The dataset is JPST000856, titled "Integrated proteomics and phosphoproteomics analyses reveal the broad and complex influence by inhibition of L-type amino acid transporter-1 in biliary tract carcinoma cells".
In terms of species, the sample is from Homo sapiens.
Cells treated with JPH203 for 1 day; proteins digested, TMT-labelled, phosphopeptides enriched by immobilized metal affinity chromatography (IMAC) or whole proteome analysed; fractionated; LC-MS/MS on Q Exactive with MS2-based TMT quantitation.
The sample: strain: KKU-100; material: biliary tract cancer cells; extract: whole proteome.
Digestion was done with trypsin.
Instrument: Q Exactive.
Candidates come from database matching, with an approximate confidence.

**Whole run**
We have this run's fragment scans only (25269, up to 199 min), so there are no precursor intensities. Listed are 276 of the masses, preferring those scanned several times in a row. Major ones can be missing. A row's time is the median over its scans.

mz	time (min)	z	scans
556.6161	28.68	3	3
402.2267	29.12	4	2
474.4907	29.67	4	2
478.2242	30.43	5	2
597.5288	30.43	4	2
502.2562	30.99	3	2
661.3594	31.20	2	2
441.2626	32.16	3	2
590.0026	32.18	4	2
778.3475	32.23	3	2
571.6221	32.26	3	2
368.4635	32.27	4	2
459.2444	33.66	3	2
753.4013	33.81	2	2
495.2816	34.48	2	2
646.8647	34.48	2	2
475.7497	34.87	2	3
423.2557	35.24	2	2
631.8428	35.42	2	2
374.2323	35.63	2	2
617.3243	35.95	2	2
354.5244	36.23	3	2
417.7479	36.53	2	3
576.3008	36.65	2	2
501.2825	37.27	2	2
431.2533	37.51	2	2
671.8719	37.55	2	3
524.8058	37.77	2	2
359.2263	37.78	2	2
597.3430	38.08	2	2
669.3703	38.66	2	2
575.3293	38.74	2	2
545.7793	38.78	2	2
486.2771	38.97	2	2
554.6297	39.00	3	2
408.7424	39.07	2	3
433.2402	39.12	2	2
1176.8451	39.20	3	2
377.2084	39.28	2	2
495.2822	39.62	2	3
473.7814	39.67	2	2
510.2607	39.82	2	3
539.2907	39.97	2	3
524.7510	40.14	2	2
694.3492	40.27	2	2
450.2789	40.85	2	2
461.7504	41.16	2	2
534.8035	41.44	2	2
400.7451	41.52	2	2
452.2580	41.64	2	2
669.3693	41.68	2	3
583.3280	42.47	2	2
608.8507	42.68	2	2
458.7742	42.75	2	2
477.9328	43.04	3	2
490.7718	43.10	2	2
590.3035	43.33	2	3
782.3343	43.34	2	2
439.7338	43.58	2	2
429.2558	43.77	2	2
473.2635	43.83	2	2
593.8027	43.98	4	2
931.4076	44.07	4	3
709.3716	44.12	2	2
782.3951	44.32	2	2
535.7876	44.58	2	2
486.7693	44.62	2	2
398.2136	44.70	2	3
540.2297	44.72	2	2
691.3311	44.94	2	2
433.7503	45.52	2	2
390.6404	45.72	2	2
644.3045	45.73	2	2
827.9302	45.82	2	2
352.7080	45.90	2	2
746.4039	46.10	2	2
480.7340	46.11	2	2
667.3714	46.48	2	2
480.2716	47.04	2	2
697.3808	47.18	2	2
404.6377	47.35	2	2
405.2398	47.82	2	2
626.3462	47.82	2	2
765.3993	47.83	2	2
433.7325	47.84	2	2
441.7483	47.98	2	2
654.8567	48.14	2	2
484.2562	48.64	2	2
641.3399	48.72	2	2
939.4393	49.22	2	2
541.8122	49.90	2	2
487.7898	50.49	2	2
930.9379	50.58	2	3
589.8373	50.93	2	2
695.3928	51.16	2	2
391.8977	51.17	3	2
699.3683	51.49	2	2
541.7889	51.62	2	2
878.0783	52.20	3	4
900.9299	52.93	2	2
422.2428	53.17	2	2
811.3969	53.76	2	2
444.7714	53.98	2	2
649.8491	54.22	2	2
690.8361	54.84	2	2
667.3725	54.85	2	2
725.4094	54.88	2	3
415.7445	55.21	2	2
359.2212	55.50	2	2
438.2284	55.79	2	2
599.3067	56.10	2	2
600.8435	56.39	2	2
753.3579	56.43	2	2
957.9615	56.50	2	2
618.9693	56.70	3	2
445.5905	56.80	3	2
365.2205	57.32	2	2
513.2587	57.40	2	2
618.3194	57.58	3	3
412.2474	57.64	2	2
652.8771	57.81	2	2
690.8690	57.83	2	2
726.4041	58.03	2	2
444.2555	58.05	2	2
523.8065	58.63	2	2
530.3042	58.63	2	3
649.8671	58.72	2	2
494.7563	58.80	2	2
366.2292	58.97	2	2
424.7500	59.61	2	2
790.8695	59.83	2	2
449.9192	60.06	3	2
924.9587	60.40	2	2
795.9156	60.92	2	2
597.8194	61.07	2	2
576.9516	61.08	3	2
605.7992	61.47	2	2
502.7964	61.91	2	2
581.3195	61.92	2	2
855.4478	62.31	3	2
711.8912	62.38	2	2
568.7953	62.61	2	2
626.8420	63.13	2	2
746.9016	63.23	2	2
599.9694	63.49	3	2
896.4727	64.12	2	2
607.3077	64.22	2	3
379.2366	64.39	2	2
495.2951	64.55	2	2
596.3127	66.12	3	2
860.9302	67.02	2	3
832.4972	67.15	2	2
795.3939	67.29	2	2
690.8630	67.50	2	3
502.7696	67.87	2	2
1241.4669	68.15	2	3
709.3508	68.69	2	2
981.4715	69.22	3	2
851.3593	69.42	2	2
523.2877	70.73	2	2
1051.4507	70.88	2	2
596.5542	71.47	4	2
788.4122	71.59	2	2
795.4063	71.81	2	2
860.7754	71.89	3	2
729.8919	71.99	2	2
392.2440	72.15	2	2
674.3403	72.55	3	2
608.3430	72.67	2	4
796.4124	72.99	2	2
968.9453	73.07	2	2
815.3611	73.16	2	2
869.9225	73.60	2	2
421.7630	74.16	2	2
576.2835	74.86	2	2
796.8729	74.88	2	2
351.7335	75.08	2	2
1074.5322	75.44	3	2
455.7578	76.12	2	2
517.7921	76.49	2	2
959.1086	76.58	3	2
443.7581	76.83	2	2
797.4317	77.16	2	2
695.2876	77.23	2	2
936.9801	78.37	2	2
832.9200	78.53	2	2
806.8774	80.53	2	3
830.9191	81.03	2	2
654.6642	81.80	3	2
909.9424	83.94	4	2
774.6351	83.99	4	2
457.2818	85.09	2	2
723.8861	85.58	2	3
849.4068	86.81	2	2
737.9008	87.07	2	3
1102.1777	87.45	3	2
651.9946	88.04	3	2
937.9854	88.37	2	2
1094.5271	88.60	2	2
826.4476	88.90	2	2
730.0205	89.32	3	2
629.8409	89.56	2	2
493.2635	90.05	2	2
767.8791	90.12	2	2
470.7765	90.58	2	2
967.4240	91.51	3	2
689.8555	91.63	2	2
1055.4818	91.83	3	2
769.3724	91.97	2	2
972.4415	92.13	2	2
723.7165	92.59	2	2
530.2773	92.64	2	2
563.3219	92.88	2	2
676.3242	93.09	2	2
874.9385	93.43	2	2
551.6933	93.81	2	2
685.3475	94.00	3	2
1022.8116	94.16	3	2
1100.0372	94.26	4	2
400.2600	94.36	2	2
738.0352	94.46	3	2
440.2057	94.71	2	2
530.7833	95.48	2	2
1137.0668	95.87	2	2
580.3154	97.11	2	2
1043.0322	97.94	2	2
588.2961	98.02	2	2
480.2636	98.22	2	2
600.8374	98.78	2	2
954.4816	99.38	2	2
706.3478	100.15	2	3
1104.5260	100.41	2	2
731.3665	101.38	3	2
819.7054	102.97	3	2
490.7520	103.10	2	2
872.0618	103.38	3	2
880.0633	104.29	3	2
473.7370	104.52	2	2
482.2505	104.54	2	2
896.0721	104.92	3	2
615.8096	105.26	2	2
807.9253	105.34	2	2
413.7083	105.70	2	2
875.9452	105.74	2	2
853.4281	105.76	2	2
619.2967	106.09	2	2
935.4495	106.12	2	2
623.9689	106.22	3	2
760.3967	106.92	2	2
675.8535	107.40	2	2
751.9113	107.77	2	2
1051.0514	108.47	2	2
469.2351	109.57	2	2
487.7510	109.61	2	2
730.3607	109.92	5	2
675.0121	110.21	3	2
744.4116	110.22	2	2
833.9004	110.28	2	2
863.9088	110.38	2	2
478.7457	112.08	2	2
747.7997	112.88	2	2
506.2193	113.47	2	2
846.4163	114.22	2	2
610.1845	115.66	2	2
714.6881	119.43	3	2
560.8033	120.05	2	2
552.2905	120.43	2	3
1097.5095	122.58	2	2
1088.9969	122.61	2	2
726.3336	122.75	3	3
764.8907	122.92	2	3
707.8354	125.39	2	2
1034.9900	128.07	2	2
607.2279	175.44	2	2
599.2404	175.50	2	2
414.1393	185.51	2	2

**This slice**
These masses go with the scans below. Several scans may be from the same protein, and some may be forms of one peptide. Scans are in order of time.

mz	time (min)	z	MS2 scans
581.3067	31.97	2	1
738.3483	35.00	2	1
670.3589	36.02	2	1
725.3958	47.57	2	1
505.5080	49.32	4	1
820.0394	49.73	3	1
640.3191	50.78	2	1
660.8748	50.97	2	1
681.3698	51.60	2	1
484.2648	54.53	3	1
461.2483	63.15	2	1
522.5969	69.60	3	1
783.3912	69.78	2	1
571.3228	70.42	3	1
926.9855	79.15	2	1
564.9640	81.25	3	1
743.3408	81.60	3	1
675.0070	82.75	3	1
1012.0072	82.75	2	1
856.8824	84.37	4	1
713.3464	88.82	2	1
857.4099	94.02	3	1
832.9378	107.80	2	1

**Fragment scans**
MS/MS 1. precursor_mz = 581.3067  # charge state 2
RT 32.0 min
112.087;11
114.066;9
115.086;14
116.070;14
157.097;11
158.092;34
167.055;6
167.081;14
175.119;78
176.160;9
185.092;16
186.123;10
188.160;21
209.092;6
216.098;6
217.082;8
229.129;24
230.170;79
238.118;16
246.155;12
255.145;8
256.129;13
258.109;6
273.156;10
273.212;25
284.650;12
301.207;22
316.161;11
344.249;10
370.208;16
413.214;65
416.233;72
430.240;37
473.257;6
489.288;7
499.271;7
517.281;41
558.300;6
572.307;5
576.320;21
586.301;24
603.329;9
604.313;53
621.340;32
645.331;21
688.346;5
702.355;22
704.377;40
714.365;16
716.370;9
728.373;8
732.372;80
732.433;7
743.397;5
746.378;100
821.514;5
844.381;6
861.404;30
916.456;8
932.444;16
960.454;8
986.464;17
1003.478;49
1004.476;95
Shortlist:
1) [TMT6plex]-ADTSQPSAR (confident)
Labelled peaks:
mz,ion
746.378,y7
732.372,b5
230.170,intact tag
175.119,y1
416.233,b2
413.214,y4-NH3
604.313,b4
517.281,b3
704.377,a5
430.240,y4
158.092,y1-NH3
861.404,y8
273.212,a1
586.301,b4-H2O
229.129,y2-NH3
301.207,b1
645.331,y6
576.320,a4
238.118,int. PSA-H2O
185.092,int. PS
714.365,b5-H2O
167.081,int. PS-H2O
256.129,int. PSA
246.155,y2
112.087,Imm-R-NH3
316.161,y3-NH3
157.097,int. PS-CO
728.373,y7-H2O
217.082,int. DT
916.456,b7
489.288,a3
499.271,b3-H2O
558.300,y5
844.381,y8-NH3
216.098,int. SQ

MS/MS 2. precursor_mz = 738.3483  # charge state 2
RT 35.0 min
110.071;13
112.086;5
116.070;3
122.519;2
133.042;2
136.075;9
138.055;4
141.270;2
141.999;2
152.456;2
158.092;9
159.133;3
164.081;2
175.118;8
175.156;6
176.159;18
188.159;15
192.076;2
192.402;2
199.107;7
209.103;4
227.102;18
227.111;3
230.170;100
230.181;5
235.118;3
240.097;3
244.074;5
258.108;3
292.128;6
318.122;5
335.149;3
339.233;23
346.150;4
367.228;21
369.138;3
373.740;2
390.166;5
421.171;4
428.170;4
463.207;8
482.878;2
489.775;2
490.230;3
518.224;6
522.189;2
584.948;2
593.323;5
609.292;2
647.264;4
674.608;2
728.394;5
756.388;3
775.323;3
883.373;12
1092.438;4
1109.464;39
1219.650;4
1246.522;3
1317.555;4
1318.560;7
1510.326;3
Shortlist:
1) [TMT6plex]-HPEYQEQC[Carbamidomethyl]R (confident)
Labelled peaks:
mz,ion
230.170,intact tag
1109.464,y8
339.233,a1
367.228,b1
110.071,Imm-H
883.373,y6
136.075,Imm-Y
158.092,y1-NH3
463.207,y3
175.118,y1
518.224,int. PEYQ
593.323,b3
318.122,y2-NH3
112.086,Imm-R-NH3
390.166,int. PEY
728.394,a4
1092.438,y8-NH3
421.171,int. EYQ
647.264,int. PEYQE
756.388,b4
775.323,int. PEYQEQ
335.149,y2
133.042,Imm-C(cam)

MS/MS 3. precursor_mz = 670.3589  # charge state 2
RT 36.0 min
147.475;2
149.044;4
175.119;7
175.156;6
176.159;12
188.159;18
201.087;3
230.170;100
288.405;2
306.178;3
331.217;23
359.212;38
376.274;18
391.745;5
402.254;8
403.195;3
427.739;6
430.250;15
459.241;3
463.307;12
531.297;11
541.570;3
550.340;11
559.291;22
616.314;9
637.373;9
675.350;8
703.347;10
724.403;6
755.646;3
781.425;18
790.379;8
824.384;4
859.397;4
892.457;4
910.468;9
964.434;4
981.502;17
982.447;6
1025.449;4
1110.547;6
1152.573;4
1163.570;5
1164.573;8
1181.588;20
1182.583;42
Shortlist:
1) [TMT6plex]-EAEGSSSSK[TMT6plex] (confident)
Labelled peaks:
mz,ion
230.170,intact tag
359.212,b1
331.217,a1
559.291,b3
376.274,y1
781.425,y6
981.502,y8
430.250,b2
463.307,y2
531.297,a3
550.340,y3
703.347,b5
910.468,y7
616.314,b4
637.373,y4
402.254,a2
675.350,a5
790.379,b6
724.403,y5
859.397,b7-H2O
892.457,y7-H2O
964.434,b8
201.087,int. AE

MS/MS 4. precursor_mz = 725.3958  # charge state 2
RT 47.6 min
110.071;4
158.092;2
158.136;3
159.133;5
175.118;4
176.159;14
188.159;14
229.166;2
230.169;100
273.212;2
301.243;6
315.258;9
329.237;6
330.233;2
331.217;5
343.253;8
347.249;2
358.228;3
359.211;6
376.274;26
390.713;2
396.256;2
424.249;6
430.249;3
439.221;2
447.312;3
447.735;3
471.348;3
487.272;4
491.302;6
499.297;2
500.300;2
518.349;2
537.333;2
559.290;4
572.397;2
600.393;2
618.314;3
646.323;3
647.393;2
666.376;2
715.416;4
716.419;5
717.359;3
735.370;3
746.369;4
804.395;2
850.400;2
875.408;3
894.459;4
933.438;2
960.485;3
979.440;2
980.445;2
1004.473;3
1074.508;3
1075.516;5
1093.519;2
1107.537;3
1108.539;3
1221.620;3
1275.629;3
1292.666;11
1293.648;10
Shortlist:
1) IK[TMT6plex]EDEDDK[TMT6plex] (confident)
Labelled peaks:
mz,ion
230.169,intact tag
376.274,y1
491.302,y2
715.416,b4
735.370,y4
717.359,y4-H2O
471.348,b2
1074.508,b7
850.400,y5
572.397,a3
600.393,b3
979.440,y6

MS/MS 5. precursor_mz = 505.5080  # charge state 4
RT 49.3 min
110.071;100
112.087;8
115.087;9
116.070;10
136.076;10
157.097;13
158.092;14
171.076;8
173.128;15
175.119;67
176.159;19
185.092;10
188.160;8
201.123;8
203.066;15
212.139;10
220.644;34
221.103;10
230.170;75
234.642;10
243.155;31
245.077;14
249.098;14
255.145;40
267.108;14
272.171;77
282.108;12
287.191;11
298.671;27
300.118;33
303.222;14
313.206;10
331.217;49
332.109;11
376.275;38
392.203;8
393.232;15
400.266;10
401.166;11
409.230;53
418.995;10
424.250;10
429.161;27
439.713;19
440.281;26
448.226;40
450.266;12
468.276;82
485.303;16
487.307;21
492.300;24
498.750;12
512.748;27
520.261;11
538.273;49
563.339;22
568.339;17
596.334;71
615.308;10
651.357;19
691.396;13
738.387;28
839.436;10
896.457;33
Shortlist:
1) [TMT6plex]-THQPSDEVGTSIEHPR (confident)
Labelled peaks:
mz,ion
110.071,Imm-H
468.276,b2
272.171,y2
230.170,intact tag
596.334,b3
175.119,y1
409.230,y3
331.217,b1
538.273,y4
255.145,y2-NH3
448.226,b6++
300.118,int. PSD
896.457,y8
738.387,y6
512.748,b7++
429.161,int. PSDE
298.671,b3++
440.281,a2
651.357,y5
439.713,b6-NH3++
568.339,a3
203.066,int. SD
173.128,int. SI-CO
303.222,a1
245.077,int. DE
158.092,y1-NH3
267.108,int. EH
249.098,int. EH-H2O
157.097,int. VG
450.266,b2-H2O
282.108,int. PSD-H2O
401.166,int. DEVG
520.261,y4-H2O
332.109,int. SDE
185.092,int. PS
234.642,b2++
839.436,y7
112.087,Imm-R-NH3
392.203,y3-NH3
201.123,int. SI

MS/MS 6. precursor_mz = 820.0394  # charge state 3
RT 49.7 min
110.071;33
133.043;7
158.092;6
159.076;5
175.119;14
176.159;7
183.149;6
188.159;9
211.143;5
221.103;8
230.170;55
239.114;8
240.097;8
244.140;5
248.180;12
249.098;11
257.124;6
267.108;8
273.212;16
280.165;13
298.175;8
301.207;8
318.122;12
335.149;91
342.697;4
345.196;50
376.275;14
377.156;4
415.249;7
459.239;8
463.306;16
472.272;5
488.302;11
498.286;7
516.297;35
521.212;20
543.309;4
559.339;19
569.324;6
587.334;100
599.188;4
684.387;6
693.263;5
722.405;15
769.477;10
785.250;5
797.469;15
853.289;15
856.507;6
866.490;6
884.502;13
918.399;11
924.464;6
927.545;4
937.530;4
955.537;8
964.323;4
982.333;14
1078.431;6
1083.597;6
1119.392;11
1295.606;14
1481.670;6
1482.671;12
Shortlist:
1) [TMT6plex]-AGGTAPLSAQQQHEC[Carbamidomethyl]GDADC[Carbamidomethyl]R (confident)
Labelled peaks:
mz,ion
587.334,b5
335.149,y2
230.170,intact tag
516.297,b4
110.071,Imm-H
521.212,y4
559.339,a5
273.212,a1
853.289,y7
797.469,b7
982.333,y8
175.119,y1
280.165,int. PLS-H2O
884.502,b8
318.122,y2-NH3
488.302,a4
1119.392,y9
249.098,int. HE-H2O
769.477,a7
239.114,int. HE-CO
267.108,int. HE
955.537,b9
301.207,b1
298.175,int. PLS
415.249,b3
133.043,Imm-C(cam)
498.286,b4-H2O
1083.597,b10
684.387,b6
569.324,b5-H2O
183.149,int. PL-CO
866.490,b8-H2O
158.092,y1-NH3
257.124,int. QQ
856.507,a8
693.263,y6
211.143,int. PL
159.076,int. GT
927.545,a9
964.323,y8-H2O
937.530,b9-H2O

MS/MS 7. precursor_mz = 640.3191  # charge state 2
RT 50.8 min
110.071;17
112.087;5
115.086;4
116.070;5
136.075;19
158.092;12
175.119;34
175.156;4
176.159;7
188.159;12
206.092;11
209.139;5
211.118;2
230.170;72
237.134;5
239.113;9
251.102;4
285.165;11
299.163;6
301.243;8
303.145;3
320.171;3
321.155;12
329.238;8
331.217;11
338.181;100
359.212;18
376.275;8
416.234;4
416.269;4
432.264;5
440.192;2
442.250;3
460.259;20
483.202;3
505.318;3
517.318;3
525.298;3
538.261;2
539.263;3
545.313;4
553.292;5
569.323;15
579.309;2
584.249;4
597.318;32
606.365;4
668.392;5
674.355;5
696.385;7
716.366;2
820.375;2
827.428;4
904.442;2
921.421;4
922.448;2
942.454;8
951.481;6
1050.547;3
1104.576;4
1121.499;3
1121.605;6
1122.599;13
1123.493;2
Shortlist:
1) [TMT6plex]-ETHVMDYR (confident)
Labelled peaks:
mz,ion
338.181,y2
230.170,intact tag
175.119,y1
597.318,b3
460.259,b2
136.075,Imm-Y
359.212,b1
110.071,Imm-H
569.323,a3
321.155,y2-NH3
158.092,y1-NH3
331.217,a1
239.113,int. TH
942.454,b6
696.385,b4
668.392,a4
237.134,int. HV
209.139,int. HV-CO
432.264,a2
112.087,Imm-R-NH3
584.249,y4
827.428,b5
921.421,y7
442.250,b2-H2O
320.171,y2-H2O
483.202,int. HVMD
211.118,int. TH-CO
579.309,b3-H2O
820.375,y6

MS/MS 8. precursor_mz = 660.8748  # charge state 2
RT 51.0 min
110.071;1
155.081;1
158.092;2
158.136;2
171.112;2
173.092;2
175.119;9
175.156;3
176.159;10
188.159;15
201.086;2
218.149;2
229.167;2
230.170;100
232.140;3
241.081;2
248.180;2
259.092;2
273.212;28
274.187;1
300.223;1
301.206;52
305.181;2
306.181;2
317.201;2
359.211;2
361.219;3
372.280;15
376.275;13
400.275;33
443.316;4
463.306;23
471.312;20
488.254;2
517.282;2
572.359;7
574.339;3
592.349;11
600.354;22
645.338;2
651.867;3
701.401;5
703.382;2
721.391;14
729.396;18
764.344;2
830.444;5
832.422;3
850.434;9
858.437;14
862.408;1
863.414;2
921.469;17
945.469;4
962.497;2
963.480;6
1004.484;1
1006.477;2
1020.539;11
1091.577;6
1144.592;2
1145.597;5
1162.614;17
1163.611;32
Shortlist:
1) [TMT6plex]-AVAEEESK[TMT6plex] (confident)
Labelled peaks:
mz,ion
230.170,intact tag
301.206,b1
400.275,b2
273.212,a1
463.306,y2
600.354,b4
471.312,b3
729.396,b5
921.469,y6
372.280,a2
858.437,b6
721.391,y4
376.275,y1
592.349,y3
1020.539,y7
850.434,y5
572.359,a4
701.401,a5
830.444,a6
945.469,b7
443.316,a3
832.422,y5-H2O
574.339,y3-H2O
651.867,precursor-H2O++
171.112,int. VA
201.086,int. AE
241.081,int. EE-H2O
703.382,y4-H2O
173.092,int. AE-CO
259.092,int. EE

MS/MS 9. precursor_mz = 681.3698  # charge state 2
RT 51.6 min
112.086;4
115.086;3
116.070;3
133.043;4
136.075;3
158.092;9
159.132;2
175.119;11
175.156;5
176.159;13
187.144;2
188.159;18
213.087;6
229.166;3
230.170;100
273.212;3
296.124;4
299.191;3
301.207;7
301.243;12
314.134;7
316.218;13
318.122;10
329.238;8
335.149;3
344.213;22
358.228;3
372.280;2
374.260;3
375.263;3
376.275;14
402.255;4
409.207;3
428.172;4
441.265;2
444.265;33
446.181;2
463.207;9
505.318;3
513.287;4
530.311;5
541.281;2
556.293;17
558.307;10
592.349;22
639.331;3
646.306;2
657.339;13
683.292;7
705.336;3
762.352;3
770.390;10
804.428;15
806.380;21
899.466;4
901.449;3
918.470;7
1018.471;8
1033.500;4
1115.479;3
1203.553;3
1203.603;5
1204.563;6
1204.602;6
Shortlist:
1) [TMT6plex]-VDNPDSEK[TMT6plex] (confident)
Labelled peaks:
mz,ion
230.170,intact tag
444.265,b2
592.349,y3
804.428,y5
376.275,y1
301.243,a1
558.307,b3
770.390,b5
329.238,b1
918.470,y6
530.311,a3
1033.500,y7
505.318,y2
901.449,y6-NH3
541.281,b3-NH3

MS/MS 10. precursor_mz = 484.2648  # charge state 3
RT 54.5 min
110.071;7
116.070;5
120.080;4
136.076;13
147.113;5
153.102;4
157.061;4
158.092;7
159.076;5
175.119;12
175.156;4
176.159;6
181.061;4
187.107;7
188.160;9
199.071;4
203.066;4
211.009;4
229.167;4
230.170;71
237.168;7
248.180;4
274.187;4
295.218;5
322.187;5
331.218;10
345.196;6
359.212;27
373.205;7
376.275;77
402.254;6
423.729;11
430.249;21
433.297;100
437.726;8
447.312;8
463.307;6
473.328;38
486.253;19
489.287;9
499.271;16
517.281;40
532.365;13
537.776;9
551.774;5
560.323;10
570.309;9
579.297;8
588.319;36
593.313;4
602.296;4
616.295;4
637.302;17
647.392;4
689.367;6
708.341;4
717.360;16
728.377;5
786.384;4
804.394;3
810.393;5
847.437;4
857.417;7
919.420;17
Shortlist:
1) [TMT6plex]-EASAESDVGK[TMT6plex] (confident)
Labelled peaks:
mz,ion
433.297,y2
376.275,y1
230.170,intact tag
517.281,b3
588.319,b4
359.212,b1
430.249,b2
919.420,b7
717.360,b5
499.271,b3-H2O
532.365,y3
331.218,a1
560.323,a4
489.287,a3
570.309,b4-H2O
689.367,a5
402.254,a2
159.076,int. AS
647.392,y4
203.066,int. SD
786.384,b6-H2O
804.394,b6

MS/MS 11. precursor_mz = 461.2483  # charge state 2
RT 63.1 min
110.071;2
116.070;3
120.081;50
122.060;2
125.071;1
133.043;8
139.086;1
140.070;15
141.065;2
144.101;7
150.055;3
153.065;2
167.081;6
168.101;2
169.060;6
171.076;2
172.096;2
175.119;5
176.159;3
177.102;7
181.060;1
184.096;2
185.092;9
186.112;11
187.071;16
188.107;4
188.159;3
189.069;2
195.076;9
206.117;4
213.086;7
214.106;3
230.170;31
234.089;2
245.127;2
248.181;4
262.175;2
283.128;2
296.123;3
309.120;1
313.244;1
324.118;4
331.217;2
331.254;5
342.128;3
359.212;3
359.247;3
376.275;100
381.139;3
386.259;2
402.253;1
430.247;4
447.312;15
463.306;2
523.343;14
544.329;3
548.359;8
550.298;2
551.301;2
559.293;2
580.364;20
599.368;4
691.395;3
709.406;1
Shortlist: no peptide assigned

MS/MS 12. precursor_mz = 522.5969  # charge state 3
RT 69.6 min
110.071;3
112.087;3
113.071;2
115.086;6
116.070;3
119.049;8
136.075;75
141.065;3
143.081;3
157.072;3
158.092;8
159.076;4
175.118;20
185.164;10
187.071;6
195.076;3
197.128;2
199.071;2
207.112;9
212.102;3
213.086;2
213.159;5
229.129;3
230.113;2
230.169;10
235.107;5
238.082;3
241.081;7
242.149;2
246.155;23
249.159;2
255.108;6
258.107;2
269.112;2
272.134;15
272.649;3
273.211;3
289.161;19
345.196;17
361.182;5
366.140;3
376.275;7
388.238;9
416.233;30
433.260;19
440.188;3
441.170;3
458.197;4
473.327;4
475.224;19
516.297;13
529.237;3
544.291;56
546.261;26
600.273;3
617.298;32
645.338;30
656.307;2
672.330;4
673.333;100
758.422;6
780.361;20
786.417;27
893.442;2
Shortlist:
1) [TMT6plex]-DAQELYAAGENR (confident)
Labelled peaks:
mz,ion
673.333,b4
136.075,Imm-Y
544.291,b3
617.298,y6
645.338,a4
416.233,b2
786.417,b5
546.261,y5
175.118,y1
780.361,y7
289.161,y2
475.224,y4
345.196,b1
272.134,y2-NH3
516.297,a3
230.169,intact tag
207.112,int. YA-CO
388.238,a2
158.092,y1-NH3
758.422,a5
115.086,int. AA-CO
187.071,int. GE
235.107,int. YA
458.197,y4-NH3
159.076,int. GE-CO
112.087,Imm-R-NH3
143.081,int. AA
600.273,y6-NH3
529.237,y5-NH3
656.307,b4-NH3
258.107,int. QE
230.113,int. QE-CO
893.442,y8

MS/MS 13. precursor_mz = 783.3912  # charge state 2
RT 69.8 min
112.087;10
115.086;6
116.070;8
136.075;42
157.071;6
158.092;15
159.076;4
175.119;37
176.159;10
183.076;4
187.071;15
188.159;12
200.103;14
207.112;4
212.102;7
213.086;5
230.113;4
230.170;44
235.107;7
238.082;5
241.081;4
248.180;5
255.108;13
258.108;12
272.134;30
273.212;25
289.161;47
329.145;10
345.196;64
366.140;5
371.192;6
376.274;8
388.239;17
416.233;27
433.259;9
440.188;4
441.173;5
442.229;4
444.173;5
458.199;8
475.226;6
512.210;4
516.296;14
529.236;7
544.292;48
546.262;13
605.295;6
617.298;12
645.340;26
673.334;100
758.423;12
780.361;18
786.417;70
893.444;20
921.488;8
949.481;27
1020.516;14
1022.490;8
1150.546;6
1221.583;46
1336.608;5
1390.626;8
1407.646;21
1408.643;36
The same neutral mass as scan 12, at another charge and at about the same time. Shared peaks include scan 12's b5, y1, y2, y4, y5, y6, y7 and y8.
Shortlist:
1) [TMT6plex]-DAQELYAAGENR (confident)
Labelled peaks:
mz,ion
673.334,b4
786.417,b5
345.196,b1
544.292,b3
289.161,y2
1221.583,y11
230.170,intact tag
136.075,Imm-Y
175.119,y1
272.134,y2-NH3
416.233,b2
949.481,b6
645.340,a4
893.444,y8
780.361,y7
388.239,a2
158.092,y1-NH3
187.071,int. GE
516.296,a3
200.103,int. AQ
1020.516,b7
546.262,y5
258.108,int. QE
617.298,y6
758.423,a5
329.145,int. AQE
112.087,Imm-R-NH3
458.199,y4-NH3
921.488,a6
1022.490,y9
235.107,int. YA
529.236,y5-NH3
371.192,int. QEL
475.226,y4
1150.546,y10
159.076,int. GE-CO
207.112,int. YA-CO
230.113,int. QE-CO
442.229,int. AQEL

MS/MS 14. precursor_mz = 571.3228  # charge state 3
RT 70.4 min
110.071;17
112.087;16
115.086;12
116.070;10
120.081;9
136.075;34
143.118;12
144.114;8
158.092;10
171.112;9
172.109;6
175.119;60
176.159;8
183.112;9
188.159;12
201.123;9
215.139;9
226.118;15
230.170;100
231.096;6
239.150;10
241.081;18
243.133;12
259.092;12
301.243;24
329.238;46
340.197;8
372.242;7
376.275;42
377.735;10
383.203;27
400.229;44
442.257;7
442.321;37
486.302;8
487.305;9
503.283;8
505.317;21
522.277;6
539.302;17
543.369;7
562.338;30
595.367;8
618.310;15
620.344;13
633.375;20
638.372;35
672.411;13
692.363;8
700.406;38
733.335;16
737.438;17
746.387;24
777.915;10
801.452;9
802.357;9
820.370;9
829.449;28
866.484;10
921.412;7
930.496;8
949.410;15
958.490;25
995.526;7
Shortlist:
1) [TMT6plex]-VIEEEEVVRPQR (confident)
Labelled peaks:
mz,ion
230.170,intact tag
175.119,y1
329.238,b1
400.229,y3
700.406,b4
442.321,b2
638.372,y5-NH3
829.449,b5
383.203,y3-NH3
958.490,b6
301.243,a1
241.081,int. EE-H2O
737.438,y6-NH3
539.302,y4-NH3
112.087,Imm-R-NH3
226.118,int. PQ
672.411,a4
259.092,int. EE
243.133,int. IE
866.484,y7-NH3
377.735,y6++
158.092,y1-NH3
215.139,int. IE-CO
801.452,a5
692.363,y11++
930.496,a6
442.257,y7++
995.526,y8-NH3
543.369,a3
231.096,int. EE-CO

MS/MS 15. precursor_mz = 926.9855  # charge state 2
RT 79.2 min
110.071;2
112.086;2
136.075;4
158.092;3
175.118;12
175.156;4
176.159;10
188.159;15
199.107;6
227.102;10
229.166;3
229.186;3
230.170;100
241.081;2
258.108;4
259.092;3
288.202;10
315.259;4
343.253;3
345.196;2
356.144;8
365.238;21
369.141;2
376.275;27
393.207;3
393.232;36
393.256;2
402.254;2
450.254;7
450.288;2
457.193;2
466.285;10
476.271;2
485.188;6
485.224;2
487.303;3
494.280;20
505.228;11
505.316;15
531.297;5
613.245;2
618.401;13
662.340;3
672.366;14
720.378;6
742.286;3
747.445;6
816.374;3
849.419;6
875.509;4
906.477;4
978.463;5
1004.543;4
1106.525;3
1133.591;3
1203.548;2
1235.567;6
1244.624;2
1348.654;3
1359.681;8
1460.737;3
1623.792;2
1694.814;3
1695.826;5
Shortlist:
1) [TMT6plex]-YTPEEEQELEK[TMT6plex] (confident)
Labelled peaks:
mz,ion
230.170,intact tag
393.232,b1
376.275,y1
365.238,a1
494.280,b2
505.316,y2
618.401,y3
466.285,a2
227.102,int. PE
356.144,int. PEE
1359.681,y9
849.419,b5
199.107,int. TP
747.445,y4
1235.567,b8
720.378,b4
485.188,int. PEEE
978.463,b6
136.075,Imm-Y
875.509,y5
258.108,int. EQ
1004.543,y6
742.286,int. PEEEQE
1133.591,y7
1460.737,y10
1106.525,b7
259.092,int. EE
1348.654,b9
487.303,y2-H2O
476.271,b2-H2O
613.245,int. PEEEQ
241.081,int. EE-H2O
1244.624,y8-H2O
457.193,int. TPEE

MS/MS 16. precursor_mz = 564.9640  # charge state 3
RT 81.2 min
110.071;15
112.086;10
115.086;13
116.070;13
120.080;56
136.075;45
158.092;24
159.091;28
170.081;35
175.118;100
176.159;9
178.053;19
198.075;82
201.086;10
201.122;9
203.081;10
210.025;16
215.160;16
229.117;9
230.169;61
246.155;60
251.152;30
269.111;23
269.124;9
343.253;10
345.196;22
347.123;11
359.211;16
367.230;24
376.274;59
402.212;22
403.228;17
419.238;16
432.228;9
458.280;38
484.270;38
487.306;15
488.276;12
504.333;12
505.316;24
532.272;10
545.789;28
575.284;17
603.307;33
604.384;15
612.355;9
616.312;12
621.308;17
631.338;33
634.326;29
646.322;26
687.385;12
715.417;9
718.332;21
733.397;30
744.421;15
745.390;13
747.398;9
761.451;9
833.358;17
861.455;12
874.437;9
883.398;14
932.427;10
Shortlist:
1) [TMT6plex]-RDFLVDDAEVER (confident)
Labelled peaks:
mz,ion
175.118,y1
230.169,intact tag
120.080,Imm-F
484.270,b2-NH3
603.307,y5
631.338,b3-NH3
251.152,b2++
545.789,b7++
158.092,y1-NH3
718.332,y6
403.228,y3
833.358,y7
744.421,b4-NH3
488.276,b6++
112.086,Imm-R-NH3
932.427,y8
532.272,y4
761.451,b4

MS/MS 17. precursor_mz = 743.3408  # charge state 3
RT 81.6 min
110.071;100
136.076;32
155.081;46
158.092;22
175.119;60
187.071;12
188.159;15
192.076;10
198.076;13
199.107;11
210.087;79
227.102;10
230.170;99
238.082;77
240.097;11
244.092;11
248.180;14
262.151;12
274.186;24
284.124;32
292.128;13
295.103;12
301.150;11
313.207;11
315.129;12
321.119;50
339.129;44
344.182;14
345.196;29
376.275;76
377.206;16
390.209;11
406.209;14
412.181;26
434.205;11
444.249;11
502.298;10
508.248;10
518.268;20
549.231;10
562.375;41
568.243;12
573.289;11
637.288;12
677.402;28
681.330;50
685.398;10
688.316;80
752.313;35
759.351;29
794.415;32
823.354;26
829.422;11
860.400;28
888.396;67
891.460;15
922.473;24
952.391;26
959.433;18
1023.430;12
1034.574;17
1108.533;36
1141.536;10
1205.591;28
Shortlist:
1) [TMT6plex]-M[Oxidation]MEDAEAPGEQLYQQSR (fairly confident)
2) [TMT6plex]-MM[Oxidation]EDAEAPGEQLYQQSR (doubtful)
Too few site-determining ions to place the modification firmly.
Labelled peaks, assuming the first:
mz,ion
230.170,intact tag
688.316,b4-CH4SO
888.396,b6-CH4SO
175.119,y1
681.330,y5
1108.533,y9
752.313,b4
794.415,y6
136.076,Imm-Y
284.124,int. PGE
759.351,b5-CH4SO
1205.591,y10
412.181,int. PGEQ
952.391,b6
823.354,b5
922.473,y7
158.092,y1-NH3
518.268,y4
959.433,b7-CH4SO
377.206,b1
262.151,y2
1023.430,b7
315.129,int. GEQ
637.288,b3
573.289,b3-CH4SO
390.209,y3
444.249,b2-CH4SO
508.248,b2

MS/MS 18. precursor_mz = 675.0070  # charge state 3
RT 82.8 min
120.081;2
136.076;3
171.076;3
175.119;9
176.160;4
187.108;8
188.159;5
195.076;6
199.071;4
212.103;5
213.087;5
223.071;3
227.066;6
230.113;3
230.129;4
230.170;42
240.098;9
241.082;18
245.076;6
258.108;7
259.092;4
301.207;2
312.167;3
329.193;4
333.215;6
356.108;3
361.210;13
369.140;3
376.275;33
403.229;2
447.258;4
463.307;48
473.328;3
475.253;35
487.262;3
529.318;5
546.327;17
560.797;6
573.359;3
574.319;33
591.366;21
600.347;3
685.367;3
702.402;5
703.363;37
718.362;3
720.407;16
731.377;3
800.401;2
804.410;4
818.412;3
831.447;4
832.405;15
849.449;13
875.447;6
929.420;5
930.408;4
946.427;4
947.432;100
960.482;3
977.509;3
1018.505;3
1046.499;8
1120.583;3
Shortlist:
1) [TMT6plex]-MNVEEDVQEEQSK[TMT6plex] (confident)
Labelled peaks:
mz,ion
947.432,b6
463.307,y2
230.170,intact tag
703.363,b4
475.253,b2
574.319,b3
376.275,y1
591.366,y3
241.082,int. EE-H2O
546.327,a3
720.407,y4
832.405,b5
361.210,b1
849.449,y5
240.098,int. QE-H2O
1046.499,b7
258.108,int. QE
227.066,int. ED-H2O
245.076,int. ED
333.215,a1
702.402,y4-H2O
929.420,b6-H2O
804.410,a5
259.092,int. EE
447.258,a2
831.447,y5-H2O
930.408,b6-NH3
230.113,int. QE-CO
573.359,y3-H2O
960.482,y6-NH3
977.509,y6
1018.505,a7

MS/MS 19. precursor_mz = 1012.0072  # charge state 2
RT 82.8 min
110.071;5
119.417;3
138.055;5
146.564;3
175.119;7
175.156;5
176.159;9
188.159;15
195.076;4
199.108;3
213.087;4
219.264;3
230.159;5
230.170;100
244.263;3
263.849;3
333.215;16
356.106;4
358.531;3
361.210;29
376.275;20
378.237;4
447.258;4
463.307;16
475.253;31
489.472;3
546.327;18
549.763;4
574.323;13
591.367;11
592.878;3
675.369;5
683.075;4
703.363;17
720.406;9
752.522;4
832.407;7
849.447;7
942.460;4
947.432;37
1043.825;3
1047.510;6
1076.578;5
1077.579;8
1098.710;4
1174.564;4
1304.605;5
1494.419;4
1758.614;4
The same neutral mass as scan 18, at another charge and at about the same time. Shared peaks include that scan's b4, b5, b6, y1, y2, y3, y4 and y5.
Shortlist:
1) [TMT6plex]-MNVEEDVQEEQSK[TMT6plex] (confident)
Labelled peaks:
mz,ion
230.170,intact tag
947.432,b6
475.253,b2
361.210,b1
376.275,y1
546.327,a3
703.363,b4
333.215,a1
463.307,y2
574.323,b3
591.367,y3
720.406,y4
832.407,b5
849.447,y5
675.369,a4
1076.578,y7
447.258,a2
1174.564,b8

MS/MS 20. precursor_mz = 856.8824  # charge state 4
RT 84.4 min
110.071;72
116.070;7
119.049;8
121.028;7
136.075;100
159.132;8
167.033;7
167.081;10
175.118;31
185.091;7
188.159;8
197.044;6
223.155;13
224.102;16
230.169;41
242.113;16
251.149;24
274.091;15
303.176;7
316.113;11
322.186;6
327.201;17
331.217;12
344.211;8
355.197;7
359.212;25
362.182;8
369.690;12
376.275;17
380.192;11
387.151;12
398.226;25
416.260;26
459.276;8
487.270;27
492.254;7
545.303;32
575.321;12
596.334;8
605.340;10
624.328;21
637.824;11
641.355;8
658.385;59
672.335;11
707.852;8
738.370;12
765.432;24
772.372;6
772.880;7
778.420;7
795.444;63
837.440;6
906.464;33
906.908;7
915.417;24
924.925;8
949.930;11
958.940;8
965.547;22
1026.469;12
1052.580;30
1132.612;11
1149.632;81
Shortlist:
1) [TMT6plex]-EQHNVS[Phospho]PRDS[Phospho]AEGNDSYPSGIHLELQR (tentative)
2) [TMT6plex]-EQHNVS[Phospho]PRDSAEGNDS[Phospho]YPSGIHLELQR (doubtful)
3) [TMT6plex]-EQHNVS[Phospho]PRDSAEGNDSY[Phospho]PSGIHLELQR (doubtful)
Too few site-determining ions to place the modification firmly.
Labelled peaks, assuming the first:
mz,ion
136.075,Imm-Y
1149.632,y10
110.071,Imm-H
795.444,y6
658.385,y5
230.169,intact tag
906.464,b6-H3PO4
545.303,y4
175.118,y1
1052.580,y9
487.270,b2
416.260,y3
398.226,y6++
359.212,b1
251.149,int. IH
965.547,y8
624.328,b3
242.113,int. PSG
224.102,int. PSG-H2O
223.155,int. IH-CO
738.370,b4
331.217,a1
369.690,b4++
575.321,y10++
380.192,int. HLE
637.824,b9-H3PO4++
1132.612,y10-NH3
605.340,int. PSGIHL
167.081,int. PS-H2O
362.182,int. HLE-H2O
641.355,y5-NH3
596.334,a3
459.276,a2
355.197,int. PSGI
778.420,y6-NH3
492.254,int. PSGIH
185.091,int. PS
303.176,y2
837.440,b5

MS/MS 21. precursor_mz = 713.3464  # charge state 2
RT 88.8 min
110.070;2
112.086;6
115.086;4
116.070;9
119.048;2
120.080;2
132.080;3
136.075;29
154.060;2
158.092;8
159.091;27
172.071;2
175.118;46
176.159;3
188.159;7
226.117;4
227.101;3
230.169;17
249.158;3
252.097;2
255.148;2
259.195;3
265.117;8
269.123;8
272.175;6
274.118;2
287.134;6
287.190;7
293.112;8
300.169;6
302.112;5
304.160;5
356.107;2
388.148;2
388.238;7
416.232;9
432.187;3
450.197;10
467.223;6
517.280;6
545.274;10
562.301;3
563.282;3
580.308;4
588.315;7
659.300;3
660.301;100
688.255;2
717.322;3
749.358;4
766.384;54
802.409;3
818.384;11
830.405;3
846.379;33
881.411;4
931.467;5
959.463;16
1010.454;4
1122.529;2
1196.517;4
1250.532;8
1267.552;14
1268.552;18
Shortlist:
1) [TMT6plex]-GEEDWLYER (confident)
Labelled peaks:
mz,ion
660.301,b4
766.384,y5
175.118,y1
846.379,b5
136.075,Imm-Y
159.091,Imm-W
230.169,intact tag
959.463,b6
818.384,a5
545.274,b3
450.197,y3-NH3
416.232,b2
158.092,y1-NH3
293.112,int. YE
265.117,int. YE-CO
388.238,a2
287.190,b1
287.134,y2-NH3
467.223,y3
517.280,a3
300.169,int. WL
112.086,Imm-R-NH3
272.175,int. WL-CO
304.160,y2
302.112,int. DW
931.467,a6
1010.454,y7
749.358,y5-NH3
580.308,y4
881.411,y6
562.301,y4-H2O
563.282,y4-NH3
259.195,a1
1122.529,b7
274.118,int. DW-CO

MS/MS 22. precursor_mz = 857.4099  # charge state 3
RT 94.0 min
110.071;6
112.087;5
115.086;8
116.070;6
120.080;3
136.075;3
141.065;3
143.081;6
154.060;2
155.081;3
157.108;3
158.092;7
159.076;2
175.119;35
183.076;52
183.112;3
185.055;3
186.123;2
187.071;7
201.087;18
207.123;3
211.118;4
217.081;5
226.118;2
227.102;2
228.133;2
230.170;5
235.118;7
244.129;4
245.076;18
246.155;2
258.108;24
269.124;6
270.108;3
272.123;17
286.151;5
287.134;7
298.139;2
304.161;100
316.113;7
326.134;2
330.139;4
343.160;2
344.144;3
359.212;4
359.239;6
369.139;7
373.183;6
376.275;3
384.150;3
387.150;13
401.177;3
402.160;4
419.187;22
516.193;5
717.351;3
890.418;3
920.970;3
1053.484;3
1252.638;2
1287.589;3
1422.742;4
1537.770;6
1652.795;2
Shortlist: no peptide assigned

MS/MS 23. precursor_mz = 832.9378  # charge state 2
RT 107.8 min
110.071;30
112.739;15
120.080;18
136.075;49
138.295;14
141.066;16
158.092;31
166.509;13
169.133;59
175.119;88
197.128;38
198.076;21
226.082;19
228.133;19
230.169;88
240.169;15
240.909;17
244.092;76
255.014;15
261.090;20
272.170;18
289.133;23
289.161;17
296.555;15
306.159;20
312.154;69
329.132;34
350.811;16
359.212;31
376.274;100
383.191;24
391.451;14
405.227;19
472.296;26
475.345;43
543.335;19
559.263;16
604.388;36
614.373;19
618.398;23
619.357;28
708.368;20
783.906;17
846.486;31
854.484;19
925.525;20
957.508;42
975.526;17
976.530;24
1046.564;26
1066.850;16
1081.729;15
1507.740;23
Shortlist:
1) [TMT6plex]-ELAAVEDELYQR (confident)
Labelled peaks:
mz,ion
230.169,intact tag
175.119,y1
136.075,Imm-Y
957.508,b7
359.212,b1
158.092,y1-NH3
472.296,b2
708.368,y5
543.335,b3
614.373,b4

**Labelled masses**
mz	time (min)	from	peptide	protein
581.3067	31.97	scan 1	[TMT6plex]-ADTSQPSAR	EHMT2
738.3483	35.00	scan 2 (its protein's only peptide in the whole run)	[TMT6plex]-HPEYQEQC[Carbamidomethyl]R	CYP4F11 (rests on one peptide)
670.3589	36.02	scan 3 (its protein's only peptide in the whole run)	[TMT6plex]-EAEGSSSSK[TMT6plex]	MED12 (rests on one peptide)
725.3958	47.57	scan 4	IK[TMT6plex]EDEDDK[TMT6plex]	HSP90B1 (or a close relative)
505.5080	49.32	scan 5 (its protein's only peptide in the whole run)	[TMT6plex]-THQPSDEVGTSIEHPR	POP1 (rests on one peptide)
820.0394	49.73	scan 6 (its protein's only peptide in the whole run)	[TMT6plex]-AGGTAPLSAQQQHEC[Carbamidomethyl]GDADC[Carbamidomethyl]R	FBXL17 (rests on one peptide)
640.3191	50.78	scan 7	[TMT6plex]-ETHVMDYR	PSME2
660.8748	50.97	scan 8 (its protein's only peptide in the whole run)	[TMT6plex]-AVAEEESK[TMT6plex]	ZNF622 (rests on one peptide)
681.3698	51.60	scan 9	[TMT6plex]-VDNPDSEK[TMT6plex]	NUP54
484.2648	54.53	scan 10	[TMT6plex]-EASAESDVGK[TMT6plex]	ITPRID2
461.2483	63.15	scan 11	unknown	-
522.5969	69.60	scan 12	[TMT6plex]-DAQELYAAGENR	ANXA11
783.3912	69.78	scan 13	[TMT6plex]-DAQELYAAGENR	ANXA11
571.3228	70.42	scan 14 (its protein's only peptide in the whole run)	[TMT6plex]-VIEEEEVVRPQR	ZNFX1 (rests on one peptide)
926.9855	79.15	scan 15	[TMT6plex]-YTPEEEQELEK[TMT6plex]	ITPRID2
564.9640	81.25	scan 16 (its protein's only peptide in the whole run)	[TMT6plex]-RDFLVDDAEVER	BMERB1 (rests on one peptide)
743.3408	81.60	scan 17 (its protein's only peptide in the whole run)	[TMT6plex]-M[Oxidation]MEDAEAPGEQLYQQSR (site uncertain)	C19orf25 (rests on one peptide)
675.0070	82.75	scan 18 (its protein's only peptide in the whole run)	[TMT6plex]-MNVEEDVQEEQSK[TMT6plex]	NOP14 (rests on one peptide)
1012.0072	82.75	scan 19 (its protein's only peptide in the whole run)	[TMT6plex]-MNVEEDVQEEQSK[TMT6plex]	NOP14 (rests on one peptide)
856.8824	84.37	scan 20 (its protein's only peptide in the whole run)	[TMT6plex]-EQHNVS[Phospho]PRDS[Phospho]AEGNDSYPSGIHLELQR (site uncertain)	SLC26A2 (rests on one peptide)
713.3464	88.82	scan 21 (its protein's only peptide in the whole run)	[TMT6plex]-GEEDWLYER	PNPO (rests on one peptide)
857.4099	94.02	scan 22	unknown	-
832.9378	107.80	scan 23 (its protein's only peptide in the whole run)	[TMT6plex]-ELAAVEDELYQR	BICRA (rests on one peptide)

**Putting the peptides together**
- Scans 10 and 15: 2 peptides of Protein ITPRID2 (ITPRID2, P28290). These scans cover residues 639-648 and 775-785 of its 1259 residues.